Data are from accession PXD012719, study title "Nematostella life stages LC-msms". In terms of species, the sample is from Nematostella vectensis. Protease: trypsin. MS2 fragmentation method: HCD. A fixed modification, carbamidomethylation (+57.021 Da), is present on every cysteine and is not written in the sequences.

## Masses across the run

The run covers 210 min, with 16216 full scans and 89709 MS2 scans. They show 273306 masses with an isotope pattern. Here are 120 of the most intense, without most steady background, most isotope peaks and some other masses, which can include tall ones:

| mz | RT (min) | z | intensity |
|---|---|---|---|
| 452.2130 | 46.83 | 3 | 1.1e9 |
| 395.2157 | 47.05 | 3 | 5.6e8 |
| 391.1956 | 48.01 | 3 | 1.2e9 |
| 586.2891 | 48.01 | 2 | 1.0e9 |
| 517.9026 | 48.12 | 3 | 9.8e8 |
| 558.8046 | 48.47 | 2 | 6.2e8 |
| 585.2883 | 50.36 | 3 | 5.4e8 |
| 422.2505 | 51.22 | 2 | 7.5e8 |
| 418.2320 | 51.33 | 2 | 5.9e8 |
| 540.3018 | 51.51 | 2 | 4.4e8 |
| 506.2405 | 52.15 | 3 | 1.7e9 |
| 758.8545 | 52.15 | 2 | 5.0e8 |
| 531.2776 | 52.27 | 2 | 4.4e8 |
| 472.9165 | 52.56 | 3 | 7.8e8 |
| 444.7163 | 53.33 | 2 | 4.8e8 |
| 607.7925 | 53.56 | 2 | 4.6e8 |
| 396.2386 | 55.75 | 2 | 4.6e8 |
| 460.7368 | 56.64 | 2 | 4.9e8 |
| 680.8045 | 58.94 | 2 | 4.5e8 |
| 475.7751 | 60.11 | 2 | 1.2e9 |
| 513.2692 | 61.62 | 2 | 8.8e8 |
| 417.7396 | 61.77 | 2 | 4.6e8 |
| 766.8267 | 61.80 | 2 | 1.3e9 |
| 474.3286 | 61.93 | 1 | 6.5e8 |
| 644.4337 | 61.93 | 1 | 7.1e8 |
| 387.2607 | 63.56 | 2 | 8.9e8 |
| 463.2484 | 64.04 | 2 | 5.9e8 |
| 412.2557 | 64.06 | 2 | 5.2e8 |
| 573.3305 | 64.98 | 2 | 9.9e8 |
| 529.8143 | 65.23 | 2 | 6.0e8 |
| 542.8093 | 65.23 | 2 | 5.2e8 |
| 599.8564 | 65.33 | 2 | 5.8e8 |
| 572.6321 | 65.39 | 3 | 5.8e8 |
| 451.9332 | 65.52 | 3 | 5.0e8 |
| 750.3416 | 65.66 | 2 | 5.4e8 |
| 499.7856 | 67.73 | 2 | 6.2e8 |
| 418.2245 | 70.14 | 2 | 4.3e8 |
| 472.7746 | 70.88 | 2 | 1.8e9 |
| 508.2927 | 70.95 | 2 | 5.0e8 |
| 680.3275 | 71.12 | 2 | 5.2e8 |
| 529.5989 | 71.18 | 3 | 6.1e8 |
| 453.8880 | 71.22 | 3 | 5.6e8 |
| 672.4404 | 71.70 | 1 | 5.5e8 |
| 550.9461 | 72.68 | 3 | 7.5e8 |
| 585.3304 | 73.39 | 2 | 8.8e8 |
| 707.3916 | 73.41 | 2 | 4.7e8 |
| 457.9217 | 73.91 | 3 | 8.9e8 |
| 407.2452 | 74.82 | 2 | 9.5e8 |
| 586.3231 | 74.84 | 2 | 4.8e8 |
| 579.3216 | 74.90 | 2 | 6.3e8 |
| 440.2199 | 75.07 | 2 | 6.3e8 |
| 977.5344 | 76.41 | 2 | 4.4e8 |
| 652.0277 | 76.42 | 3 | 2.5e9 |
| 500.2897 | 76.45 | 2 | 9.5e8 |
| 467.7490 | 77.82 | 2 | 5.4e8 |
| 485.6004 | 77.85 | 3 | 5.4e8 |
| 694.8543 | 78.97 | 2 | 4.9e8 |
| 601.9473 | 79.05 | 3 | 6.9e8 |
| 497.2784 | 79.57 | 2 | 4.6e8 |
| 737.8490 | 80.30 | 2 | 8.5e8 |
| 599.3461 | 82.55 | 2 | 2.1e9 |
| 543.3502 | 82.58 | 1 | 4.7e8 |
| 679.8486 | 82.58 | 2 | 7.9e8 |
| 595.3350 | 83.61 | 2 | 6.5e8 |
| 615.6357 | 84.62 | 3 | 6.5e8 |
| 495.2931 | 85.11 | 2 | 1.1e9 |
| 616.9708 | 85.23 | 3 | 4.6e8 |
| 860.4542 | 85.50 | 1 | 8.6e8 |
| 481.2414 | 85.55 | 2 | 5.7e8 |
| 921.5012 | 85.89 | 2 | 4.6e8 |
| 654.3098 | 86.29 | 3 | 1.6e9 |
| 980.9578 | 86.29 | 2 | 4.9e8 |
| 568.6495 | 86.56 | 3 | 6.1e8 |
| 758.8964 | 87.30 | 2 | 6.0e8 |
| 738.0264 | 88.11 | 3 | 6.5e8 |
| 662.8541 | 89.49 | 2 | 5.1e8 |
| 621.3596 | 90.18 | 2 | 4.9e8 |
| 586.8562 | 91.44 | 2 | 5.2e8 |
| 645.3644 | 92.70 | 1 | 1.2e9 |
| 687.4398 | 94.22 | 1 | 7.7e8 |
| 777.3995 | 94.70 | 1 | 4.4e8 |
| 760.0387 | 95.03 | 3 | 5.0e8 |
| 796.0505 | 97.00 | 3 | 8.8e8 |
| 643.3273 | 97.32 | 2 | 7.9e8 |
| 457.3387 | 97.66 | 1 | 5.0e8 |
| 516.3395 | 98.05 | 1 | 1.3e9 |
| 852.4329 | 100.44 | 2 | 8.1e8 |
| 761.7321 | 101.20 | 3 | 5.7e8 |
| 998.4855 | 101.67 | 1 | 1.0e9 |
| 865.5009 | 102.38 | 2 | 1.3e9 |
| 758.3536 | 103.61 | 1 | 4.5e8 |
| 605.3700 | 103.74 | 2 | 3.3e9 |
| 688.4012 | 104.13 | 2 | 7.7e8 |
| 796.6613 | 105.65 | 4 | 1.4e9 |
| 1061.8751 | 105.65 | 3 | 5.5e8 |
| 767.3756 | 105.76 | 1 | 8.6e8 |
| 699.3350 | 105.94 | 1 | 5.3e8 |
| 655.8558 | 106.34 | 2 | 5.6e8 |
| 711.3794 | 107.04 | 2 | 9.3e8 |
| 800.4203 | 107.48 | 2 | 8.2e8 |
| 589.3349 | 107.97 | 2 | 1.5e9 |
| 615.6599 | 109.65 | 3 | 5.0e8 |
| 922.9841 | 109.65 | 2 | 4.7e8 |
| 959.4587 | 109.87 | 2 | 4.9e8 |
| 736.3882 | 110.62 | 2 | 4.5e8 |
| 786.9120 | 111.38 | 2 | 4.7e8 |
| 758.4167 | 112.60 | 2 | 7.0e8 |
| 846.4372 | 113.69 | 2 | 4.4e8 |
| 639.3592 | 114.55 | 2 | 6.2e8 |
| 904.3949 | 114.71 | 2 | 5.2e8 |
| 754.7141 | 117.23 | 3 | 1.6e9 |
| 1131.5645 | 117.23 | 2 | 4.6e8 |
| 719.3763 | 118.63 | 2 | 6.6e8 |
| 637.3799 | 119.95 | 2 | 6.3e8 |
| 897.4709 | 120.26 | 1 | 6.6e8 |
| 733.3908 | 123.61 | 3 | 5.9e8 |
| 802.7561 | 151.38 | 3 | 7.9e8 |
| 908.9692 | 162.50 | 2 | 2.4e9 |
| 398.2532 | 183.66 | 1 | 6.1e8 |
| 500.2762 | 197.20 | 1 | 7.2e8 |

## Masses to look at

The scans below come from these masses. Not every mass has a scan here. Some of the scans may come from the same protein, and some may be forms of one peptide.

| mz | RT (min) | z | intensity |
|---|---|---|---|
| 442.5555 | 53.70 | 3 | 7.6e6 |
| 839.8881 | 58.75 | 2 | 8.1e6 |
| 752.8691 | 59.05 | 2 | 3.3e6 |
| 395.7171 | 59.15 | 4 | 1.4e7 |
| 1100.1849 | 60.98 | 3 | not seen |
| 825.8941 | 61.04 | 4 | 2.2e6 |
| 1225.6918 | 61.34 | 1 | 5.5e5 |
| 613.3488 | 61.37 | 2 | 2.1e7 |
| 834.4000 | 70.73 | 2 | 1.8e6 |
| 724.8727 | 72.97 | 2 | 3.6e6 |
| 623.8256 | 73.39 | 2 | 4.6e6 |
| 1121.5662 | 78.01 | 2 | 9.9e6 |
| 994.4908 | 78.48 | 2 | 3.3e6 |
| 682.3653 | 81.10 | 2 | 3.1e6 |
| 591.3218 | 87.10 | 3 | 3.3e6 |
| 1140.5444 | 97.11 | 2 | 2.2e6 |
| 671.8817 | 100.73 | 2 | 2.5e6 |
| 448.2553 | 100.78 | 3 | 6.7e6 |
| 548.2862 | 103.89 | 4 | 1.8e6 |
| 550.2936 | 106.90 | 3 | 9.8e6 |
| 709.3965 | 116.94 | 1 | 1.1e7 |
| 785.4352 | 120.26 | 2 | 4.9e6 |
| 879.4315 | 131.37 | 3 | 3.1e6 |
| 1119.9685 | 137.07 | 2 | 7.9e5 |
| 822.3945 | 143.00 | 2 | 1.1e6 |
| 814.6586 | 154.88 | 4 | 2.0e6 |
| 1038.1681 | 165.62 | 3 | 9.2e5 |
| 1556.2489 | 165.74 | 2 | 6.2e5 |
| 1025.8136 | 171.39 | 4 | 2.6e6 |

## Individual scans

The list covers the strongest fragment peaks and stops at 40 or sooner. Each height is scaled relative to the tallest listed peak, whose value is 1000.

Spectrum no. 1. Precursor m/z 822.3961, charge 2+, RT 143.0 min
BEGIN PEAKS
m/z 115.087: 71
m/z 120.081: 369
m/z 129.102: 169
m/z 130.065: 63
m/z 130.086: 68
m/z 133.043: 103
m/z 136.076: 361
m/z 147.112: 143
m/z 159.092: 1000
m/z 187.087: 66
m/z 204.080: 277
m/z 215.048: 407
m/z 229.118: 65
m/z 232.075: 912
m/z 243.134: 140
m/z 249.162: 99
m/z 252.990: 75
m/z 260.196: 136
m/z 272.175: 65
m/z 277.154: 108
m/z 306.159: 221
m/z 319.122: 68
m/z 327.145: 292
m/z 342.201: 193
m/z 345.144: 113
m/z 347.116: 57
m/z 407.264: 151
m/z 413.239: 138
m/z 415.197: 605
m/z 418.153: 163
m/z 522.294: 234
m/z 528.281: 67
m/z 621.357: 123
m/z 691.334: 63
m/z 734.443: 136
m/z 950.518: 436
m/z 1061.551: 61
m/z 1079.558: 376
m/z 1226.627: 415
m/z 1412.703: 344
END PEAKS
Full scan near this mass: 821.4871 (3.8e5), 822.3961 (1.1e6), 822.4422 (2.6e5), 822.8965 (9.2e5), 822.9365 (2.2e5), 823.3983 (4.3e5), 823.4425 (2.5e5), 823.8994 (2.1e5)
Assignment: ACWFESELVDFLK - confident
From: Dynamin-type G domain-containing protein (NEMVEDRAFT_v1g101013, A7S1L1)
Fragment matches: 120.081 (immonium F); 129.102 (y1-H2O); 130.086 (y1-NH3); 133.043 (immonium C(cam)); 147.112 (y1); 159.092 (immonium W); 204.080 (a2); 232.075 (b2); 243.134 (int EL); 260.196 (y2); 319.122 (int CW-CO); 342.201 (int ELV); 347.116 (int CW); 407.264 (y3); 418.153 (b3); 522.294 (y4); 621.357 (y5); 734.443 (y6); 950.518 (y8); 1061.551 (y9-H2O); 1079.558 (y9); 1226.627 (y10); 1412.703 (y11)

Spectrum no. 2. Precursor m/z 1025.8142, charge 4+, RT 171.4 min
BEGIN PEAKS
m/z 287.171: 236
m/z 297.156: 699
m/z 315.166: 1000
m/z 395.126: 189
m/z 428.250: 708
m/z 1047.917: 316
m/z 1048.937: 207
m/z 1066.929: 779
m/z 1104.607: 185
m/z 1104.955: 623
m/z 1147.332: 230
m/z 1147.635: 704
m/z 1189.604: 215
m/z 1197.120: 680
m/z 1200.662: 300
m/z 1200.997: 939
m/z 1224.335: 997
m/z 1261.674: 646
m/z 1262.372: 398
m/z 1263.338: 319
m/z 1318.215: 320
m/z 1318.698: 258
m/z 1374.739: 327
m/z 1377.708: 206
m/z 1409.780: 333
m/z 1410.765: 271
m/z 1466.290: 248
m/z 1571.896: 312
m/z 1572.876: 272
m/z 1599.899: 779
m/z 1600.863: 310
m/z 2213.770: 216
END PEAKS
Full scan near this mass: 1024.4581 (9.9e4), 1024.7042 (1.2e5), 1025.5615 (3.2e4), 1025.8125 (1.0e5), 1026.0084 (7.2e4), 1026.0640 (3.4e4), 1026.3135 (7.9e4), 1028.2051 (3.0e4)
Assignment: NTVIACGALGPLLALIKPSTSIQFLRNVTWTLSNLCR as its M+2 isotope - fairly confident
From: Importin subunit alpha (NEMVEDRAFT_v1g195115, A7T055)
Fragment matches: 287.171 (a3); 297.156 (b3-H2O); 315.166 (b3); 428.250 (b4); 1047.917 (y27+++); 1066.929 (y28+++); 1104.607 (y29+++); 1147.332 (y31+++); 1197.120 (y20++); 1200.662 (y32+++); 1200.997 (y32+++ isotope); 1224.335 (y33+++); 1409.780 (y24++); 1466.290 (y25++); 1599.899 (y28++)

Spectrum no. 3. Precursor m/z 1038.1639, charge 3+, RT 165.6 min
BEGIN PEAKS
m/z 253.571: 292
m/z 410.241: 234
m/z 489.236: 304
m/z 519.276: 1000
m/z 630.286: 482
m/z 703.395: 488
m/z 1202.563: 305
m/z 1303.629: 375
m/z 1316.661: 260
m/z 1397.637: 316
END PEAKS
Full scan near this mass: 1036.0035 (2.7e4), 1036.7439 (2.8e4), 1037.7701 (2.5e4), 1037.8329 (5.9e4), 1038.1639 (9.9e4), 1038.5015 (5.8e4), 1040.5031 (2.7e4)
Assignment: LFDDAFPGFVN(+0.98)DLVQEEENDLAIGDSIK as its M+1 isotope - doubtful; or LFDDAFPGFVNDLVQEEENDLAIGDSIK as its M+2 isotope - doubtful; or LFDDAFPGFVNDLVQEEEN(+0.98)DLAIGDSIK as its M+1 isotope - doubtful; or LFDDAFPGFVNDLVQ(+0.98)EEENDLAIGDSIK as its M+1 isotope - doubtful
From: Farnesyl pyrophosphate synthase (NEMVEDRAFT_v1g185913, A7S5I7), if the peptide is right
Fragment matches for the leading candidate: 519.276 (y5); 703.395 (y7); 1303.629 (y12)

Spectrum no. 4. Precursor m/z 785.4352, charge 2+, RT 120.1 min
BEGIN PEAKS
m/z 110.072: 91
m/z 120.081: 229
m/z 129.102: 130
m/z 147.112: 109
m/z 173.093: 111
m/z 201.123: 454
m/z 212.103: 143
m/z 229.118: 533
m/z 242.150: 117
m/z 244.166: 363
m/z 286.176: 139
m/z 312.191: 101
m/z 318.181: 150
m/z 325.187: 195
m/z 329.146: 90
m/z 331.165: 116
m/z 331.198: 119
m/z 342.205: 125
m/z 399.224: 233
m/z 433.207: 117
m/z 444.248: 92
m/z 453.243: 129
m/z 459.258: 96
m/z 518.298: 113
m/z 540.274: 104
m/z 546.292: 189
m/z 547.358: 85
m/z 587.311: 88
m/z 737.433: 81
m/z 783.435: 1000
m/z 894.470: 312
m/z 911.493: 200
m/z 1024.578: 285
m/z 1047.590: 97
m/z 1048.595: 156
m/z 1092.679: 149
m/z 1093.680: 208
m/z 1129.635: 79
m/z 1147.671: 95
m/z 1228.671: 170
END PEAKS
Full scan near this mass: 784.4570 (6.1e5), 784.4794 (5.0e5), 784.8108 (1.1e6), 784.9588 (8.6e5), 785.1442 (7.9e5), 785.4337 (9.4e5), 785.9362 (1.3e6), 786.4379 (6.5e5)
Assignment: DLLGFLQPVQQSPK - confident
From: TLDc domain-containing protein (NEMVEDRAFT_v1g221736, A7T3A5)
Fragment matches: 120.081 (immonium F); 129.102 (y1-H2O); 147.112 (y1); 201.123 (a2); 229.118 (b2); 242.150 (int LQ); 244.166 (y2); 318.181 (int LGF); 325.187 (int QPV); 331.198 (y3); 342.205 (b3); 399.224 (b4); 453.243 (int QPVQ); 459.258 (y4); 518.298 (a5); 540.274 (int PVQQS); 546.292 (b5); 587.311 (y5); 783.435 (y7); 894.470 (y8-NH3); 911.493 (y8); 1024.578 (y9); 1228.671 (y11)

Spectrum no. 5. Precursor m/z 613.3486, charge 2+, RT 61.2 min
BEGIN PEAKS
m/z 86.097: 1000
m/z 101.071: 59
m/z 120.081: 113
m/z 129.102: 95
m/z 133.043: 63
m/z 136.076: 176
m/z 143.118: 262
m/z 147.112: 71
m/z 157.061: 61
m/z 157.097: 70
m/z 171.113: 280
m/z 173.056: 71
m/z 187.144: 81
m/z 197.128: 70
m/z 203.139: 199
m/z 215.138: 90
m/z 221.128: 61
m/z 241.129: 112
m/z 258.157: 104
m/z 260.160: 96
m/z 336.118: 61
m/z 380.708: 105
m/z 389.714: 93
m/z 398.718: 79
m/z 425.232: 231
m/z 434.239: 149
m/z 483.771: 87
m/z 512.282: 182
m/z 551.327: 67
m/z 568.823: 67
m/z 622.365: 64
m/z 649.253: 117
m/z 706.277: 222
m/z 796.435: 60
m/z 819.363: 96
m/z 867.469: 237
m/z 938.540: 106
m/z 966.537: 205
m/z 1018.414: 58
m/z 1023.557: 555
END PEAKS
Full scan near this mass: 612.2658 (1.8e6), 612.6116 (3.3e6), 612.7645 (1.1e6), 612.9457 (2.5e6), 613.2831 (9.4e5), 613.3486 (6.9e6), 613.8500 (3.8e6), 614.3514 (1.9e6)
Assignment: TRPPVASSAVGLA - confident
From: Medium-chain specific acyl-CoA dehydrogenase, mitochondrial (NEMVEDRAFT_v1g125111, A7SNP7)
Fragment matches: 86.097 (immonium L/I); 129.102 (int VG-CO); 143.118 (int VA-CO); 157.097 (int VG); 171.113 (int VA); 197.128 (int PV); 203.139 (y2); 241.129 (b2-NH3); 258.157 (b2); 260.160 (y3); 389.714 (b8-H2O++); 398.718 (b8++); 425.232 (b9-H2O++); 434.239 (b9++); 483.771 (b10++); 512.282 (b11++); 551.327 (b5); 568.823 (b12++); 622.365 (b6); 796.435 (b8); 867.469 (b9); 938.540 (a10); 966.537 (b10); 1023.557 (b11)

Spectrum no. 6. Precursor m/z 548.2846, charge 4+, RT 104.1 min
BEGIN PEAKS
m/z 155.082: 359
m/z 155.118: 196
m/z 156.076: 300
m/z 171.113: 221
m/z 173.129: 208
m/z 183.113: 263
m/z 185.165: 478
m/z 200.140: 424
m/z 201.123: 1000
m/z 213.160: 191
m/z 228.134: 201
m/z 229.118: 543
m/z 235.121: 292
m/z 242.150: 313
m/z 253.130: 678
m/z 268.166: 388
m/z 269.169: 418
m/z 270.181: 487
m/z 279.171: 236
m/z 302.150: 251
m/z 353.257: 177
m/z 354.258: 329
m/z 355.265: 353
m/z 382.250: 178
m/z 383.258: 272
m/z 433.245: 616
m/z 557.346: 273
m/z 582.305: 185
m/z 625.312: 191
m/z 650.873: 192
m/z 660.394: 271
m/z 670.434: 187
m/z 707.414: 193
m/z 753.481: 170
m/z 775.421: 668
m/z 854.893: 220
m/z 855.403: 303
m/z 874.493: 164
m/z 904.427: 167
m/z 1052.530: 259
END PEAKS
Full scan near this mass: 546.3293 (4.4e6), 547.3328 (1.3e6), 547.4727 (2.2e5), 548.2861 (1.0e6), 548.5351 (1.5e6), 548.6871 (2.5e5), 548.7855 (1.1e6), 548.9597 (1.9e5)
Assignment: LGVLVNEFEHPFHTHPGFL - fairly confident
From: Dynamin-type G domain-containing protein (NEMVEDRAFT_v1g101013, A7S1L1)
Fragment matches: 171.113 (b2); 270.181 (b3); 279.171 (y2); 302.150 (int PGF); 383.258 (b4); 433.245 (y4); 707.414 (b7-H2O); 854.893 (y14++); 904.427 (y15++); 1052.530 (y9)

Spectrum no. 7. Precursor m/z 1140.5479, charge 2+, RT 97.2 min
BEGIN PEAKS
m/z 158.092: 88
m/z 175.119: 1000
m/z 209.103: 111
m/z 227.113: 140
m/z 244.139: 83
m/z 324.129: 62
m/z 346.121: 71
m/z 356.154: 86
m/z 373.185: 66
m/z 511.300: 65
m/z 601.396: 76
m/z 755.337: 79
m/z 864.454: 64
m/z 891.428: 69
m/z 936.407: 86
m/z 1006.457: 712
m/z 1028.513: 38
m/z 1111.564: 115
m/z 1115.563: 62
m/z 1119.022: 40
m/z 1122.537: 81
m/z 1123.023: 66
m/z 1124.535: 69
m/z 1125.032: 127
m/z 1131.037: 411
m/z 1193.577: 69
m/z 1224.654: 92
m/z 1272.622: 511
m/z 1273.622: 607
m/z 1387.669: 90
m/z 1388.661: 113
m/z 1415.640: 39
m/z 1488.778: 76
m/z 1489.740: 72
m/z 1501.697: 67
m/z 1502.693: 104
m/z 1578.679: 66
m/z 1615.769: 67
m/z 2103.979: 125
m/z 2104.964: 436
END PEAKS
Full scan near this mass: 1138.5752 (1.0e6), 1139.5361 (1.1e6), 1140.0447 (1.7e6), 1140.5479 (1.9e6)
Assignment: SREYQLNDSASYYLNALDR as its M+2 isotope - fairly confident
From: Uncharacterized protein (NEMVEDRAFT_v1g177378, A7RG04)
Fragment matches: 158.092 (y1-NH3); 175.119 (y1); 227.113 (b2-NH3); 244.139 (b2); 356.154 (b3-NH3); 373.185 (b3); 864.454 (y7); 891.428 (b7); 1006.457 (b8); 1131.037 (precursor-NH3++); 1272.622 (y11); 1273.622 (y11 isotope); 1387.669 (y12); 1388.661 (y12 isotope); 1501.697 (y13); 1502.693 (y13 isotope); 2103.979 (b18)

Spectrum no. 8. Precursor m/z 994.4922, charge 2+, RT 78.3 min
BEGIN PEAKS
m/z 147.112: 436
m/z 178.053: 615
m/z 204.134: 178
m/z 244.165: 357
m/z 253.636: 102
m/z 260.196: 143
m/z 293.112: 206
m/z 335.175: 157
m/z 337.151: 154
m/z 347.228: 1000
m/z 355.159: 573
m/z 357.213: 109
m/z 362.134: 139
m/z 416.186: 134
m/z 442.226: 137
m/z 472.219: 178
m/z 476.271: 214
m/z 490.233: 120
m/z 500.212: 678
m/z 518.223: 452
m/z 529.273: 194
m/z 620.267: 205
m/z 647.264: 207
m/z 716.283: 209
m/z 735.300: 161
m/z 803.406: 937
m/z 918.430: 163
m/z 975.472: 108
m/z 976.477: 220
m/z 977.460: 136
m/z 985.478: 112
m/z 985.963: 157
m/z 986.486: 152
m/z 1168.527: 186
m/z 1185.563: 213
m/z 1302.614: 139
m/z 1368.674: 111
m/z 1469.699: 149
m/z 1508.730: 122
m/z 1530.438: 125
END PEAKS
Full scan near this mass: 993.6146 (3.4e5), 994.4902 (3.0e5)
Assignment: KLYNTSLSYDPSGNLMGK - fairly confident
From: omega-amidase (NEMVEDRAFT_v1g139747, A7T002)
Fragment matches: 147.112 (y1); 204.134 (y2); 335.175 (y3); 803.406 (y8); 918.430 (y9); 985.478 (precursor-H2O++); 985.963 (precursor-NH3++); 1168.527 (y11); 1185.563 (b10); 1469.699 (y14)

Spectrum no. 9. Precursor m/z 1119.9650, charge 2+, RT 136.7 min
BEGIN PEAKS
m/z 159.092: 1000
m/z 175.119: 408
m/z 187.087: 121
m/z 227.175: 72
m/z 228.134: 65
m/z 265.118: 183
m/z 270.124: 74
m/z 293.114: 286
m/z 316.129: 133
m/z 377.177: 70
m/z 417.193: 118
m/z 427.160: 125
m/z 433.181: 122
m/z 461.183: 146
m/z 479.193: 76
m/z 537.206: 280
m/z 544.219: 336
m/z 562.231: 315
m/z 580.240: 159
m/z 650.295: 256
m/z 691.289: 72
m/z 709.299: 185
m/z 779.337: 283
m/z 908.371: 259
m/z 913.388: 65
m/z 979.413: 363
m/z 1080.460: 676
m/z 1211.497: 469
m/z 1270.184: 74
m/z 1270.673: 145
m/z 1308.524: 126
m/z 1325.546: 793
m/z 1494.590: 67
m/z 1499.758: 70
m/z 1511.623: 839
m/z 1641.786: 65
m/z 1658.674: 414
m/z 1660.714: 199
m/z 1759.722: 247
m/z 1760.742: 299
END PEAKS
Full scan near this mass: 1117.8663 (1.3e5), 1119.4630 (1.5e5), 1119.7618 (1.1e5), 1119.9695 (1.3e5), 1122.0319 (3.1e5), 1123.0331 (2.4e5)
Assignment: EYWTFWNMTAEELCSDR as its M+1 isotope - confident
From: Uncharacterized protein (NEMVEDRAFT_v1g243995, A7SAL8)
Fragment matches: 159.092 (immonium W); 175.119 (y1); 265.118 (a2); 293.114 (b2); 377.177 (y3); 461.183 (b3-H2O); 479.193 (b3); 537.206 (y4); 562.231 (b4-H2O); 580.240 (b4); 650.295 (y5); 709.299 (b5-H2O); 779.337 (y6); 908.371 (y7); 913.388 (b6); 979.413 (y8); 1080.460 (y9); 1211.497 (y10); 1308.524 (y11-NH3); 1325.546 (y11); 1494.590 (y12-NH3); 1511.623 (y12); 1658.674 (y13); 1759.722 (y14)

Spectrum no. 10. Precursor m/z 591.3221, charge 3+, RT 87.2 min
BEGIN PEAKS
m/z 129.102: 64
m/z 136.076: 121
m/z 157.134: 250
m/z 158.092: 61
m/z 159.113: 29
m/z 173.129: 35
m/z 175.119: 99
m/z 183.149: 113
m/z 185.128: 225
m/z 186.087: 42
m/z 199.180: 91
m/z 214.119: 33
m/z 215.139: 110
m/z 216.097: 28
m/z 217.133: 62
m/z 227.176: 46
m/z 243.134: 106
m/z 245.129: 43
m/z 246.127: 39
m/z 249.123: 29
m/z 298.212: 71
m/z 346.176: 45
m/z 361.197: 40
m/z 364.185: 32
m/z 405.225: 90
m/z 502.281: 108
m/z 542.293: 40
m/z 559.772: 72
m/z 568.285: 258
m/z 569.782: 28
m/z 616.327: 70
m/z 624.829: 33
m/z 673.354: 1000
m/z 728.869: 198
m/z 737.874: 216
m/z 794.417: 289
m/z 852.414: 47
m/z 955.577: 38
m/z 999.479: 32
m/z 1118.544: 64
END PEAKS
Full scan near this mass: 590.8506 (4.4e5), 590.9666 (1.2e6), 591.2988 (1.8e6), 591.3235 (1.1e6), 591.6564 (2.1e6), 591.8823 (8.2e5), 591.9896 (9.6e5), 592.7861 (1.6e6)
Assignment: ALIEPIPNDRYPFAR - confident
From: Uncharacterized protein (NEMVEDRAFT_v1g243995, A7SAL8)
Fragment matches: 136.076 (immonium Y); 157.134 (a2); 158.092 (y1-NH3); 175.119 (y1); 185.128 (b2); 199.180 (int LI-CO); 215.139 (int IE-CO); 217.133 (int PF-CO); 227.176 (int LI); 243.134 (int IE); 245.129 (int PF); 298.212 (b3); 405.225 (y6++); 559.772 (y9-NH3++); 568.285 (y9++); 624.829 (y10++); 673.354 (y11++); 728.869 (y12-H2O++); 737.874 (y12++); 794.417 (y13++); 1118.544 (y9-NH3)

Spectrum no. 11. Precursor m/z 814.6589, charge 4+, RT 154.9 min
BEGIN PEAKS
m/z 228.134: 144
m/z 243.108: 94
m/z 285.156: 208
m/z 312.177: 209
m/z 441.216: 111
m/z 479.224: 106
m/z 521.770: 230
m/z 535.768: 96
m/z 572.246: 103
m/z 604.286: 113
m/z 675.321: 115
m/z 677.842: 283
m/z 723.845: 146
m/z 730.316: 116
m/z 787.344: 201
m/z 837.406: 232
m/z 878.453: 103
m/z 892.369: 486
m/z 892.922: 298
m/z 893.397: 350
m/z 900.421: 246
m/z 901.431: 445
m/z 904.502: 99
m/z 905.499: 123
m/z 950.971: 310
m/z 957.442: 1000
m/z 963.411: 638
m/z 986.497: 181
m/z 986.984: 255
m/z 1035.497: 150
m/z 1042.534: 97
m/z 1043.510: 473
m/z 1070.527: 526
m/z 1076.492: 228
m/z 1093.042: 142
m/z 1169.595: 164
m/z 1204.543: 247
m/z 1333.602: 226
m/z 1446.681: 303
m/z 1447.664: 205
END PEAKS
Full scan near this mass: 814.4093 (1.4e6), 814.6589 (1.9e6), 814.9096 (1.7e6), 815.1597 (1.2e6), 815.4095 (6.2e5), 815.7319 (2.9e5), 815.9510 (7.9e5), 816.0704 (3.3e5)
Assignment: FESHAGTGIGIVNAVQNILEQIAGCAYEHR as its M+1 isotope - confident
From: Dynamin-type G domain-containing protein (NEMVEDRAFT_v1g101013, A7S1L1)
Fragment matches: 228.134 (int VQ); 243.108 (int QN); 285.156 (int VNA); 312.177 (y2); 441.216 (y3); 479.224 (b10++); 535.768 (b11++); 572.246 (b5); 604.286 (y4); 675.321 (y5); 677.842 (b14++); 723.845 (y12++); 730.316 (b7); 787.344 (b8); 837.406 (y14++); 892.369 (y7); 892.922 (y15-NH3++); 900.421 (b9); 901.431 (y15++); 950.971 (y16++); 957.442 (b10); 963.411 (y8); 986.497 (y17++); 1042.534 (a11); 1043.510 (y18++); 1070.527 (b11); 1076.492 (y9); 1093.042 (y19++); 1169.595 (b12); 1204.543 (y10); 1333.602 (y11); 1446.681 (y12)

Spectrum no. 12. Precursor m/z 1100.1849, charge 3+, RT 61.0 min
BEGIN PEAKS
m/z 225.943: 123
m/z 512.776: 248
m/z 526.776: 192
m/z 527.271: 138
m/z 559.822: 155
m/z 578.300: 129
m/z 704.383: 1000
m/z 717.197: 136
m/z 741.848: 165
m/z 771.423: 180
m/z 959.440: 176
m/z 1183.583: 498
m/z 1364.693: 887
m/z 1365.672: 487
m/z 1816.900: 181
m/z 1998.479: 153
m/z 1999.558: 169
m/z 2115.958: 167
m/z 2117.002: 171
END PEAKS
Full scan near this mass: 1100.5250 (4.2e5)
Assignment: RVPVHDPNHMPSDYSTTPGGTIYSTTPGGTR - tentative
From: Eukaryotic translation initiation factor 4E-binding protein 1 (NEMVEDRAFT_v1g194654, A7SXX3), if the peptide is right
Fragment matches: 526.776 (b9++); 704.383 (b6); 741.848 (b13++); 959.440 (b17-NH3++); 1183.583 (b10); 1364.693 (y14); 1816.900 (y18); 2115.958 (y21)

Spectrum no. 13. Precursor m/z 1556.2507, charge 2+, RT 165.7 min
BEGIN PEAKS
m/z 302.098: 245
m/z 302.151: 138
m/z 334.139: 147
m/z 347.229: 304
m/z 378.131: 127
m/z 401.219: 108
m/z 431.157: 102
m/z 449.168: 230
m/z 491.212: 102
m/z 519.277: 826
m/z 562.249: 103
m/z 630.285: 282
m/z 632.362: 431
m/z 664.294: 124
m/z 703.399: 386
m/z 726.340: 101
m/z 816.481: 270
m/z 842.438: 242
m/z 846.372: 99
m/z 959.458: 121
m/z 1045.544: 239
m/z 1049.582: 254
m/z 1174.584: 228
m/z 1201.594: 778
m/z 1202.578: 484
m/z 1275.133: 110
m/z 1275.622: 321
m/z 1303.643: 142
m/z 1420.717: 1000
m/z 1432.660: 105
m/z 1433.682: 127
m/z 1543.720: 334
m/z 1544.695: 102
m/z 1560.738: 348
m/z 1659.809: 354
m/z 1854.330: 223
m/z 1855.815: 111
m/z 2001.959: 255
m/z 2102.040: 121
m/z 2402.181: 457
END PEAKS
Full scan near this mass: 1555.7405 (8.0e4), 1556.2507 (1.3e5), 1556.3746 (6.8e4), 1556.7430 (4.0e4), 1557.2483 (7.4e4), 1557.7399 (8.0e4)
Assignment: LFDDAFPGFVNDLVQEEENDLAIGDSIK as its M+1 isotope - confident
From: Farnesyl pyrophosphate synthase (NEMVEDRAFT_v1g185913, A7S5I7)
Fragment matches: 302.098 (int DDA); 302.151 (int FPG); 334.139 (int DAF); 347.229 (y3); 378.131 (int FDD); 401.219 (int PGFV); 449.168 (int FDDA); 491.212 (b4); 519.277 (y5); 562.249 (b5); 630.285 (int PGFVND); 632.362 (y6); 703.399 (y7); 816.481 (y8); 1045.544 (y10); 1174.584 (y11); 1201.594 (y22++); 1275.133 (y23++); 1303.643 (y12); 1432.660 (y13); 1433.682 (b13-H2O); 1543.720 (y14-NH3); 1560.738 (y14); 1659.809 (y15); 2001.959 (y18); 2402.181 (y22)

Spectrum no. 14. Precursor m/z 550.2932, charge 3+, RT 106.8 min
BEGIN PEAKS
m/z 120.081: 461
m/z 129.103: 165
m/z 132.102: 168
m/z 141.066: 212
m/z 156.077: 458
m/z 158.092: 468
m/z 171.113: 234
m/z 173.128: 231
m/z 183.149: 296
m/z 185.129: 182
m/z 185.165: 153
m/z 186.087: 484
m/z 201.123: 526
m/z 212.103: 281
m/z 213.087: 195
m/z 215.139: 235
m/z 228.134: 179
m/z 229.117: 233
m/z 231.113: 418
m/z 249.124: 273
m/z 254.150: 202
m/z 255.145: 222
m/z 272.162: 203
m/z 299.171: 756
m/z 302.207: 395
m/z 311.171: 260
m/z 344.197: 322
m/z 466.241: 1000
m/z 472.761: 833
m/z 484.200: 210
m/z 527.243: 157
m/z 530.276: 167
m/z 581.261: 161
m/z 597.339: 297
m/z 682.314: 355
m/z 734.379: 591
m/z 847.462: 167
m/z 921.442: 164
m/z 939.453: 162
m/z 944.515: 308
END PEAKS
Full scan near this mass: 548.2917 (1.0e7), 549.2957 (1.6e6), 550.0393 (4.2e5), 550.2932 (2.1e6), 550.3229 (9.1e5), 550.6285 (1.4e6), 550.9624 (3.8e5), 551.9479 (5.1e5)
Assignment: no peptide assigned

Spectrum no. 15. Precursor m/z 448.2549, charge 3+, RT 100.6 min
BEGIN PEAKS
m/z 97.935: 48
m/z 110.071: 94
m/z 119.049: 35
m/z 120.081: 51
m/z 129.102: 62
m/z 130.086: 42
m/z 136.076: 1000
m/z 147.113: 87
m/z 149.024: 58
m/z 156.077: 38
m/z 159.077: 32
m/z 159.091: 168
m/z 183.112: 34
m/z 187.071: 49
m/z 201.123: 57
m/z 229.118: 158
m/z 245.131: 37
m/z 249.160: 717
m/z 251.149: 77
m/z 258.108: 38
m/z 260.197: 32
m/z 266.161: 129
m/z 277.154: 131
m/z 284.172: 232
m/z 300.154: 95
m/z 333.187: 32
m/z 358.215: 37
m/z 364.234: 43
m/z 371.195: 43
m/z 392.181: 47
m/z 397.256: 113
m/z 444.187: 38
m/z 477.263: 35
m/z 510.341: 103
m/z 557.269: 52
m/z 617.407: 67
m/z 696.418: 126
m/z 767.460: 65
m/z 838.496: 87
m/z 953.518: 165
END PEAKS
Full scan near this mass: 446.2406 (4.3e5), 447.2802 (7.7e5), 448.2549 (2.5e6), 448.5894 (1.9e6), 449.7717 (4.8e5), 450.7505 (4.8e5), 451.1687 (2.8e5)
Assignment: LYIDAAWIIHK - confident
From: Uncharacterized protein (NEMVEDRAFT_v1g243995, A7SAL8)
Fragment matches: 110.071 (immonium H); 129.102 (y1-H2O); 130.086 (y1-NH3); 136.076 (immonium Y); 147.113 (y1); 159.077 (int DA-CO); 159.091 (immonium W); 187.071 (int DA); 201.123 (int ID-CO); 229.118 (int ID); 249.160 (a2); 251.149 (int IH); 258.108 (int DAA); 266.161 (y2-H2O); 277.154 (b2); 284.172 (y2); 300.154 (int IDA); 364.234 (int IIH); 371.195 (int IDAA); 392.181 (int YID); 397.256 (y3); 444.187 (int DAAW); 477.263 (y8++); 510.341 (y4); 696.418 (y5); 767.460 (y6); 838.496 (y7); 953.518 (y8)

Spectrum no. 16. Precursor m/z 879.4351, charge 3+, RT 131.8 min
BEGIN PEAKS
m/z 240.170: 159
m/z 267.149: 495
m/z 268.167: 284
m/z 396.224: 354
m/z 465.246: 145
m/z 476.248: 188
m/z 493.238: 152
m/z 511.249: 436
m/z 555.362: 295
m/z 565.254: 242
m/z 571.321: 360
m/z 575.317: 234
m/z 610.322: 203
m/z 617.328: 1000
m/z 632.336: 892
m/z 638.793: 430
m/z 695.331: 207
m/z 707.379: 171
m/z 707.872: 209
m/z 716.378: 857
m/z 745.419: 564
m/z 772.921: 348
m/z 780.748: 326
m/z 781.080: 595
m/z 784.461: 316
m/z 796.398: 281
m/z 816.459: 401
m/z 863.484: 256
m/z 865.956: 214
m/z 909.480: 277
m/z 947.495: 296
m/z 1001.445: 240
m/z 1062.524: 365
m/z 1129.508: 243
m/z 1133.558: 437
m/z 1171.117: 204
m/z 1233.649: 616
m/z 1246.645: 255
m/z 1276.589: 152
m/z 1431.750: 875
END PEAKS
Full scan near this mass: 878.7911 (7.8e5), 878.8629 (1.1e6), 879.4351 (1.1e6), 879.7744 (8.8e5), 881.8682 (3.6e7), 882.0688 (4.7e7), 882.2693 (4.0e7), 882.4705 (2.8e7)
Assignment: YICEHQAVQFLLADMAIGVETAR as its M+1 isotope - confident
From: Medium-chain specific acyl-CoA dehydrogenase, mitochondrial (NEMVEDRAFT_v1g125111, A7SNP7)
Fragment matches: 465.246 (y9-H2O++); 476.248 (y4); 565.254 (b9++); 575.317 (y5); 632.336 (y6); 638.793 (b10++); 695.331 (b11++); 745.419 (y7); 816.459 (y8); 947.495 (y9); 1001.445 (b8); 1062.524 (y10); 1129.508 (b9); 1133.558 (y11); 1246.645 (y12); 1276.589 (b10)

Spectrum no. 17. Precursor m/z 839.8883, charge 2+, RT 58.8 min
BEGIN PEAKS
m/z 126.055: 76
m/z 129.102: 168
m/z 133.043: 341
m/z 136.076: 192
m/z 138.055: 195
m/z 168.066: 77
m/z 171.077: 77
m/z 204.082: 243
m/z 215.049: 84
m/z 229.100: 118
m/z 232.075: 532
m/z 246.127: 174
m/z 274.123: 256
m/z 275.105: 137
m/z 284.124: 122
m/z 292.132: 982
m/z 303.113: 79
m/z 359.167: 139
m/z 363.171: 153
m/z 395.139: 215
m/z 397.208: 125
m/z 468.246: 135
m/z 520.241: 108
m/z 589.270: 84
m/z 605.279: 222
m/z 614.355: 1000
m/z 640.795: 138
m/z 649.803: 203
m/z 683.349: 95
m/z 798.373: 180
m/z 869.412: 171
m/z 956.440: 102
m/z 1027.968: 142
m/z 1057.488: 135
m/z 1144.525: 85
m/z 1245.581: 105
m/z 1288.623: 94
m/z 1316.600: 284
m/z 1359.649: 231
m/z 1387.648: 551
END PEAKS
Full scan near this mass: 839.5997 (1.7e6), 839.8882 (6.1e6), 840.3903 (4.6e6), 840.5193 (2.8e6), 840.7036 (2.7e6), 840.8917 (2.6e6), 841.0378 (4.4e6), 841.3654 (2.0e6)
Assignment: SDRPVQDASTSTAACI - confident
From: Uncharacterized protein (NEMVEDRAFT_v1g243995, A7SAL8)
Fragment matches: 133.043 (immonium C(cam)); 274.123 (y2-H2O); 292.132 (y2); 303.113 (int AAC); 359.167 (b3); 363.171 (y3); 520.241 (b10-H2O++); 649.803 (b13-H2O++); 683.349 (b6); 798.373 (b7); 869.412 (b8); 956.440 (b9); 1057.488 (b10); 1144.525 (b11); 1245.581 (b12); 1316.600 (b13); 1359.649 (a14); 1387.648 (b14)

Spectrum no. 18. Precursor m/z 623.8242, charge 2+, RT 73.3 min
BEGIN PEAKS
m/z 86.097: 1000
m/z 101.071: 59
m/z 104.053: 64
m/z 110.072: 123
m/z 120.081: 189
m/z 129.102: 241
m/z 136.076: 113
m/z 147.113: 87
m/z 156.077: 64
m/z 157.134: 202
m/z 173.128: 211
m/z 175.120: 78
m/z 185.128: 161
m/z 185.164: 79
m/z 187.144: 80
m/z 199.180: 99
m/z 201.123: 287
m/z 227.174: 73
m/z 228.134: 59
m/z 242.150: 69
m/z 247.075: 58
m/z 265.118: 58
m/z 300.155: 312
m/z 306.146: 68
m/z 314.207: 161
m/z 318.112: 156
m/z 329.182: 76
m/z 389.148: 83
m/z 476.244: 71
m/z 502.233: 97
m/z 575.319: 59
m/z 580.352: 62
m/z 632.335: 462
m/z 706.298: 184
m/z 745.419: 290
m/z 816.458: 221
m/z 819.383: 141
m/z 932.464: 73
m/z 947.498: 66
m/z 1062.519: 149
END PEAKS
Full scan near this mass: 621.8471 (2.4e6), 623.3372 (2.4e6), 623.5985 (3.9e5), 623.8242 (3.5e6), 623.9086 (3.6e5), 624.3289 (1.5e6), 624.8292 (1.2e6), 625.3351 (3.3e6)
Assignment: LADMAIGVETAR - confident
From: Medium-chain specific acyl-CoA dehydrogenase, mitochondrial (NEMVEDRAFT_v1g125111, A7SNP7)
Fragment matches: 86.097 (immonium L/I); 104.053 (immonium M); 157.134 (a2); 175.120 (y1); 185.128 (b2); 242.150 (int AIG); 247.075 (int DM); 300.155 (b3); 318.112 (int ADM); 389.148 (int ADMA); 476.244 (y4); 502.233 (b5); 575.319 (y5); 632.335 (y6); 745.419 (y7); 816.458 (y8); 947.498 (y9); 1062.519 (y10)

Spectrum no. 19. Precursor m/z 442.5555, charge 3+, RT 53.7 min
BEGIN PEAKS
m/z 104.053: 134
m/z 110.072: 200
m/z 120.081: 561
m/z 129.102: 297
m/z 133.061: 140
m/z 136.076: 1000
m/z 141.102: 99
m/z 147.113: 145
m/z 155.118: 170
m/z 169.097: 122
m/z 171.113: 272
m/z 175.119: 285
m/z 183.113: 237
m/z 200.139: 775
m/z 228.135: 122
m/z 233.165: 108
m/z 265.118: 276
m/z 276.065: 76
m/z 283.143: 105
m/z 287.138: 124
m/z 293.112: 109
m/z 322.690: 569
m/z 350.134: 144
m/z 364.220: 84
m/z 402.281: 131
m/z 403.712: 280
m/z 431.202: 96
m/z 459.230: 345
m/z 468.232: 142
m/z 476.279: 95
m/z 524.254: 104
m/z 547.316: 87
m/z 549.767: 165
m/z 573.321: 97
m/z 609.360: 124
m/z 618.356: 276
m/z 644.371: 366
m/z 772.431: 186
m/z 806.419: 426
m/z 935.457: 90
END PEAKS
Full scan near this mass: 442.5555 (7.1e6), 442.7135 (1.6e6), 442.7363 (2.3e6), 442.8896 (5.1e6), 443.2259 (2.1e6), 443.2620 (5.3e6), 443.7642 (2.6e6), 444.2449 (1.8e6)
Assignment: NLYEGMSEVKR - confident
From: Uncharacterized protein (NEMVEDRAFT_v1g243995, A7SAL8)
Fragment matches: 104.053 (immonium M); 136.076 (immonium Y); 175.119 (y1); 200.139 (a2); 228.135 (b2); 265.118 (int YE-CO); 293.112 (int YE); 350.134 (int YEG); 402.281 (y3); 403.712 (y7++); 459.230 (y8-H2O++); 468.232 (y8++); 549.767 (y9++); 618.356 (y5); 806.419 (y7); 935.457 (y8)

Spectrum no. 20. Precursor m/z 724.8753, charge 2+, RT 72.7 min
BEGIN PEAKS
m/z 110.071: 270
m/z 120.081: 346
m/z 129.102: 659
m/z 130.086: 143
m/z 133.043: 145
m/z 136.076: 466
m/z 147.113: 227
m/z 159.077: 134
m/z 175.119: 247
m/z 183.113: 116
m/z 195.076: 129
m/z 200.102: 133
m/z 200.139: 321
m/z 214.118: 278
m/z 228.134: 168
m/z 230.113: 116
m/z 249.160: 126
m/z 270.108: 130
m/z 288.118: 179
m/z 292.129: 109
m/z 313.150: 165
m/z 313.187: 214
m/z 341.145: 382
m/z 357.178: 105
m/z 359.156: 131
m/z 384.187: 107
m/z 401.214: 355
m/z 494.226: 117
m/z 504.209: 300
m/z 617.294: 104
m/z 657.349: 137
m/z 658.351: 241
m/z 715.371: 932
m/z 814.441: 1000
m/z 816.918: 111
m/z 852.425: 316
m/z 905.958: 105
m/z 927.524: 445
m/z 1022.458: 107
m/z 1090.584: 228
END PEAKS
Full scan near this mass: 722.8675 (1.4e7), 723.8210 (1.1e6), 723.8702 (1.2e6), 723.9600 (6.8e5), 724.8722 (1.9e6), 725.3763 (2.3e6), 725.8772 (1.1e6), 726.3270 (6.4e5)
Assignment: ETGAYIVGGSIPER - confident
From: omega-amidase (NEMVEDRAFT_v1g139747, A7T002)
Fragment matches: 136.076 (immonium Y); 159.077 (int TG); 175.119 (y1); 214.118 (int VGG); 230.113 (int TGA); 270.108 (b3-H2O); 288.118 (b3); 292.129 (int GAY); 341.145 (b4-H2O); 359.156 (b4); 384.187 (y3-NH3); 401.214 (y3); 504.209 (b5-H2O); 617.294 (b6-H2O); 658.351 (y6); 715.371 (y7); 814.441 (y8); 927.524 (y9); 1090.584 (y10)

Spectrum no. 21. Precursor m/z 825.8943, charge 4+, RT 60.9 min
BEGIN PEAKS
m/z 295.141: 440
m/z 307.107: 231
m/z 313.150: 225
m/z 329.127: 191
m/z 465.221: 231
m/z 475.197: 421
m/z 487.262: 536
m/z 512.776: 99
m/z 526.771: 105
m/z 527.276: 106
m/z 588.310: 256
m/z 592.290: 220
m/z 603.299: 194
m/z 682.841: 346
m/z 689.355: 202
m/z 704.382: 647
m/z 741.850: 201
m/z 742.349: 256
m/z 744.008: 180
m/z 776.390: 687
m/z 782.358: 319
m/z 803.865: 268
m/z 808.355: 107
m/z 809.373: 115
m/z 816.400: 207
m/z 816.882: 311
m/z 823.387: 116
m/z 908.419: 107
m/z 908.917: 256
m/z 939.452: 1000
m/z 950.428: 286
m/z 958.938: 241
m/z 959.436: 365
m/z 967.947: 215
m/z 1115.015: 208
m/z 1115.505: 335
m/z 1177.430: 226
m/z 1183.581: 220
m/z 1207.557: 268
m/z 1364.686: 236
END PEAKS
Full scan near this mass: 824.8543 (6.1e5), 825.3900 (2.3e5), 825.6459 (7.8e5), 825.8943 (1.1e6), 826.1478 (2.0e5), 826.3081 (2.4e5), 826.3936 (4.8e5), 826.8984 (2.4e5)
Assignment: RVPVHDPNHMPSDYSTTPGGTIYSTTPGGTR as its M+2 isotope - fairly confident
From: Eukaryotic translation initiation factor 4E-binding protein 1 (NEMVEDRAFT_v1g194654, A7SXX3)
Fragment matches: 313.150 (int TPGG); 487.262 (y5); 526.771 (b9++); 527.276 (b9++ isotope); 588.310 (y6); 592.290 (b10++); 682.841 (y14++); 689.355 (y7); 704.382 (b6); 741.850 (b13++); 742.349 (b13++ isotope); 776.390 (y8); 823.387 (b14++); 908.419 (b16-H2O++); 908.917 (b16-NH3++); 939.452 (y9); 958.938 (b17-H2O++); 959.436 (b17-NH3++); 967.947 (b17++); 1115.015 (b21-H2O++); 1115.505 (b21-NH3++); 1183.581 (b10); 1364.686 (y14)

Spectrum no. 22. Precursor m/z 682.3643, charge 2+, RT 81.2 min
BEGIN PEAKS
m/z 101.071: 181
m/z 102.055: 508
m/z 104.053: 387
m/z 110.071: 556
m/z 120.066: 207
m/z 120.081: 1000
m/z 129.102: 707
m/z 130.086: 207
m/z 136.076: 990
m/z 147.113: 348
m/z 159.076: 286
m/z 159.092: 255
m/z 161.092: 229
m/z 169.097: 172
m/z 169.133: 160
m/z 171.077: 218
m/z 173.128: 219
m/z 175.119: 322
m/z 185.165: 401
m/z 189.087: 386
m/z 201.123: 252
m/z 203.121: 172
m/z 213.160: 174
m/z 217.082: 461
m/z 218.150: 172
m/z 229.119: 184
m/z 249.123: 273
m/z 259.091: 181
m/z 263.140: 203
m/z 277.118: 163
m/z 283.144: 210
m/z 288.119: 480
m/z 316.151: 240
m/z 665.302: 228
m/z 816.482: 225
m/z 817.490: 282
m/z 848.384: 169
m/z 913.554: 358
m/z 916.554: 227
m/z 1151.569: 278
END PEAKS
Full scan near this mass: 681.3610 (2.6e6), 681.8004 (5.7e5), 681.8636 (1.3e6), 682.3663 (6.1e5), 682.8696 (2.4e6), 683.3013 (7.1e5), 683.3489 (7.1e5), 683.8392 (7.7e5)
Assignment: TGEYPWEIIKK - confident
From: Medium-chain specific acyl-CoA dehydrogenase, mitochondrial (NEMVEDRAFT_v1g125111, A7SNP7)
Fragment matches: 102.055 (immonium E); 129.102 (y1-H2O); 130.086 (y1-NH3); 136.076 (immonium Y); 147.113 (y1); 159.076 (b2); 159.092 (immonium W); 288.119 (b3); 913.554 (y7)

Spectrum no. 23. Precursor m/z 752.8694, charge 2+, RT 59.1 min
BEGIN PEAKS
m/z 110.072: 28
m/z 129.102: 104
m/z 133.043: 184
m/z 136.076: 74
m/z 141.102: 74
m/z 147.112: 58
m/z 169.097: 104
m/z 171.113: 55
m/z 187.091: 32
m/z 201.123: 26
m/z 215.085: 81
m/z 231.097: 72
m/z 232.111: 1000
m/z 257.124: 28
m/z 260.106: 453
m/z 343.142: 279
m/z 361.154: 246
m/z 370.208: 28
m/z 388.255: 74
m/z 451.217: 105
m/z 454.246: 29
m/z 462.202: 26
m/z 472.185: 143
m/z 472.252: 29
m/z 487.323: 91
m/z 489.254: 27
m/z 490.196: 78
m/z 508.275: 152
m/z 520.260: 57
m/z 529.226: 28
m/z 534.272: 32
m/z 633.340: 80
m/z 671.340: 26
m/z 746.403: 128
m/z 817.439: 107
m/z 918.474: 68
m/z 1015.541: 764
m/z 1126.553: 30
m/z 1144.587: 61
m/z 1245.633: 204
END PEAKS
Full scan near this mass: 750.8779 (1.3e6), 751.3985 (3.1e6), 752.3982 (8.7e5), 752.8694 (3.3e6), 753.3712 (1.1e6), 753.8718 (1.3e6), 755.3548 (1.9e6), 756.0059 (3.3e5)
Assignment: CVTEPTAGSDVAGIK - confident
From: Medium-chain specific acyl-CoA dehydrogenase, mitochondrial (NEMVEDRAFT_v1g125111, A7SNP7)
Fragment matches: 129.102 (y1-H2O); 133.043 (a1); 147.112 (y1); 171.113 (int VA); 201.123 (int VT); 231.097 (int TE); 232.111 (a2); 260.106 (b2); 343.142 (b3-H2O); 361.154 (b3); 388.255 (y4); 462.202 (a4); 472.185 (b4-H2O); 487.323 (y5); 490.196 (b4); 508.275 (y11++); 529.226 (int PTAGSD); 746.403 (y8); 817.439 (y9); 1015.541 (y11); 1144.587 (y12); 1245.633 (y13)

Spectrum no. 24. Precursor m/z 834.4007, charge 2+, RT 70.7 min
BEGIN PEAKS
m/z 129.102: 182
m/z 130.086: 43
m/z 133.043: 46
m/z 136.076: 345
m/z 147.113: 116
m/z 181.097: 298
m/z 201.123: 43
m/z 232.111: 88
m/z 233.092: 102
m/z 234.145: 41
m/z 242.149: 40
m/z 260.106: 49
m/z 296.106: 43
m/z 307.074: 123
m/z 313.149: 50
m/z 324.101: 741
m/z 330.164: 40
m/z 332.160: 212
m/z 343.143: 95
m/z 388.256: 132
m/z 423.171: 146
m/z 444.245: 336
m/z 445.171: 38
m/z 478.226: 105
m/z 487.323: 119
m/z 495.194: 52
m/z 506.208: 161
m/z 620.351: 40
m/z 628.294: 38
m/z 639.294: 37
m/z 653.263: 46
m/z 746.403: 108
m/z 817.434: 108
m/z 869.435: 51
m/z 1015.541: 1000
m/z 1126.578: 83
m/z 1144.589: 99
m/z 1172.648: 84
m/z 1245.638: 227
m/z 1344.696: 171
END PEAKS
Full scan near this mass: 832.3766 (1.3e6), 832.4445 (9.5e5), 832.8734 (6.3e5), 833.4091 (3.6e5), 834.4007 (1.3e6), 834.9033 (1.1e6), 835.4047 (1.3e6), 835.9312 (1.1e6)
Compared with scan 23, the neutral mass is about 163.06 Da heavier. Shared peaks include that scan's y1, y4, y5, y8, y9, y11, y12 and y13. Moved by the same mass: scan 23's b2 to 423.171 (b3 here), b4 to 653.263 (b5 here).
Assignment: YCVTEPTAGSDVAGIK - confident
From: Medium-chain specific acyl-CoA dehydrogenase, mitochondrial (NEMVEDRAFT_v1g125111, A7SNP7)
Fragment matches: 129.102 (y1-H2O); 130.086 (y1-NH3); 133.043 (immonium C(cam)); 136.076 (immonium Y); 147.113 (y1); 201.123 (int VT); 232.111 (int CV-CO); 242.149 (int AGI); 260.106 (int CV); 296.106 (a2); 324.101 (b2); 330.164 (int VTE); 388.256 (y4); 423.171 (b3); 487.323 (y5); 506.208 (b4-H2O); 653.263 (b5); 746.403 (y8); 817.434 (y9); 1015.541 (y11); 1126.578 (y12-H2O); 1144.589 (y12); 1245.638 (y13); 1344.696 (y14)

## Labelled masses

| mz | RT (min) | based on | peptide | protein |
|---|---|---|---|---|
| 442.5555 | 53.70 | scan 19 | NLYEGMSEVKR | Uncharacterized protein (A7SAL8) |
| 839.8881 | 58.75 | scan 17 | SDRPVQDASTSTAACI | Uncharacterized protein (A7SAL8) |
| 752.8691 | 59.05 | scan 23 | CVTEPTAGSDVAGIK | Medium-chain specific acyl-CoA dehydrogenase, mitochondrial (A7SNP7) |
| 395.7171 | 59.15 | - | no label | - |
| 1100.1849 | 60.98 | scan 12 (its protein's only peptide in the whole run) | RVPVHDPNHMPSDYSTTPGGTIYSTTPGGTR (uncertain) | Eukaryotic translation initiation factor 4E-binding protein 1 (A7SXX3), if the peptide is right (rests on one peptide) |
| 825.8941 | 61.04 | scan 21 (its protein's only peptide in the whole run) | RVPVHDPNHMPSDYSTTPGGTIYSTTPGGTR as its M+2 isotope | Eukaryotic translation initiation factor 4E-binding protein 1 (A7SXX3) (rests on one peptide) |
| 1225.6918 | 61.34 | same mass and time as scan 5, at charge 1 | TRPPVASSAVGLA | Medium-chain specific acyl-CoA dehydrogenase, mitochondrial (A7SNP7) |
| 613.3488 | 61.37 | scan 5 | TRPPVASSAVGLA | Medium-chain specific acyl-CoA dehydrogenase, mitochondrial (A7SNP7) |
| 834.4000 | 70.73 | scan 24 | YCVTEPTAGSDVAGIK | Medium-chain specific acyl-CoA dehydrogenase, mitochondrial (A7SNP7) |
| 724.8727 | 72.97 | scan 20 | ETGAYIVGGSIPER | omega-amidase (A7T002) |
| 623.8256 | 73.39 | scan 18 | LADMAIGVETAR | Medium-chain specific acyl-CoA dehydrogenase, mitochondrial (A7SNP7) |
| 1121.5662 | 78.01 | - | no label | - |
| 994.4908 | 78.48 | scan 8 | KLYNTSLSYDPSGNLMGK | omega-amidase (A7T002) |
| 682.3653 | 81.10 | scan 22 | TGEYPWEIIKK | Medium-chain specific acyl-CoA dehydrogenase, mitochondrial (A7SNP7) |
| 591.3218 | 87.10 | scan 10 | ALIEPIPNDRYPFAR | Uncharacterized protein (A7SAL8) |
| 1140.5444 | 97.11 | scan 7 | SREYQLNDSASYYLNALDR as its M+2 isotope | Uncharacterized protein (A7RG04) |
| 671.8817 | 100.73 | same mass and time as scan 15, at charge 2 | LYIDAAWIIHK | Uncharacterized protein (A7SAL8) |
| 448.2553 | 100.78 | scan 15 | LYIDAAWIIHK | Uncharacterized protein (A7SAL8) |
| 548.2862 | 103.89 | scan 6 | LGVLVNEFEHPFHTHPGFL | Dynamin-type G domain-containing protein (A7S1L1) |
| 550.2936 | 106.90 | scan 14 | no label | - |
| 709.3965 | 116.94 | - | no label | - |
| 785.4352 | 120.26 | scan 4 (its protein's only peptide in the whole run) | DLLGFLQPVQQSPK | TLDc domain-containing protein (A7T3A5) (rests on one peptide) |
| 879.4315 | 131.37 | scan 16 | YICEHQAVQFLLADMAIGVETAR as its M+1 isotope | Medium-chain specific acyl-CoA dehydrogenase, mitochondrial (A7SNP7) |
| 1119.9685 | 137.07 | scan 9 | EYWTFWNMTAEELCSDR as its M+1 isotope | Uncharacterized protein (A7SAL8) |
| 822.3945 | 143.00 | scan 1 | ACWFESELVDFLK | Dynamin-type G domain-containing protein (A7S1L1) |
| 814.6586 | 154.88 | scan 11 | FESHAGTGIGIVNAVQNILEQIAGCAYEHR as its M+1 isotope | Dynamin-type G domain-containing protein (A7S1L1) |
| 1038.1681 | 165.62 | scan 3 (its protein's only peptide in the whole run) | LFDDAFPGFVN(+0.98)DLVQEEENDLAIGDSIK as its M+1 isotope (only a guess) | Farnesyl pyrophosphate synthase (A7S5I7), if the peptide is right (rests on one peptide) |
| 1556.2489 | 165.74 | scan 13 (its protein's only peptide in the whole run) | LFDDAFPGFVNDLVQEEENDLAIGDSIK as its M+1 isotope | Farnesyl pyrophosphate synthase (A7S5I7) (rests on one peptide) |
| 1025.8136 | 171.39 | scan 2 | NTVIACGALGPLLALIKPSTSIQFLRNVTWTLSNLCR as its M+2 isotope | Importin subunit alpha (A7T055) |

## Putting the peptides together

- Scans 1, 6 and 11: 3 peptides of Dynamin-type G domain-containing protein (NEMVEDRAFT_v1g101013, A7S1L1). These scans cover residues 359-388, 442-460 and 736-748 of its 757 residues.
- Scans 5, 16, 18, 22, 23 and 24: 6 peptides of Medium-chain specific acyl-CoA dehydrogenase, mitochondrial (NEMVEDRAFT_v1g125111, A7SNP7). These scans cover residues 39-49, 127-142, 247-259 and 279-301 of its 392 residues.
- Scans 8 and 20: 2 peptides of omega-amidase (NEMVEDRAFT_v1g139747, A7T002). These scans cover residues 79-92 and 97-114 of its 279 residues.
- Scans 9, 10, 15, 17 and 19: 5 peptides of Uncharacterized protein (NEMVEDRAFT_v1g243995, A7SAL8). These scans cover residues 74-88, 110-126, 138-148, 248-258 and 279-294 of its 294 residues.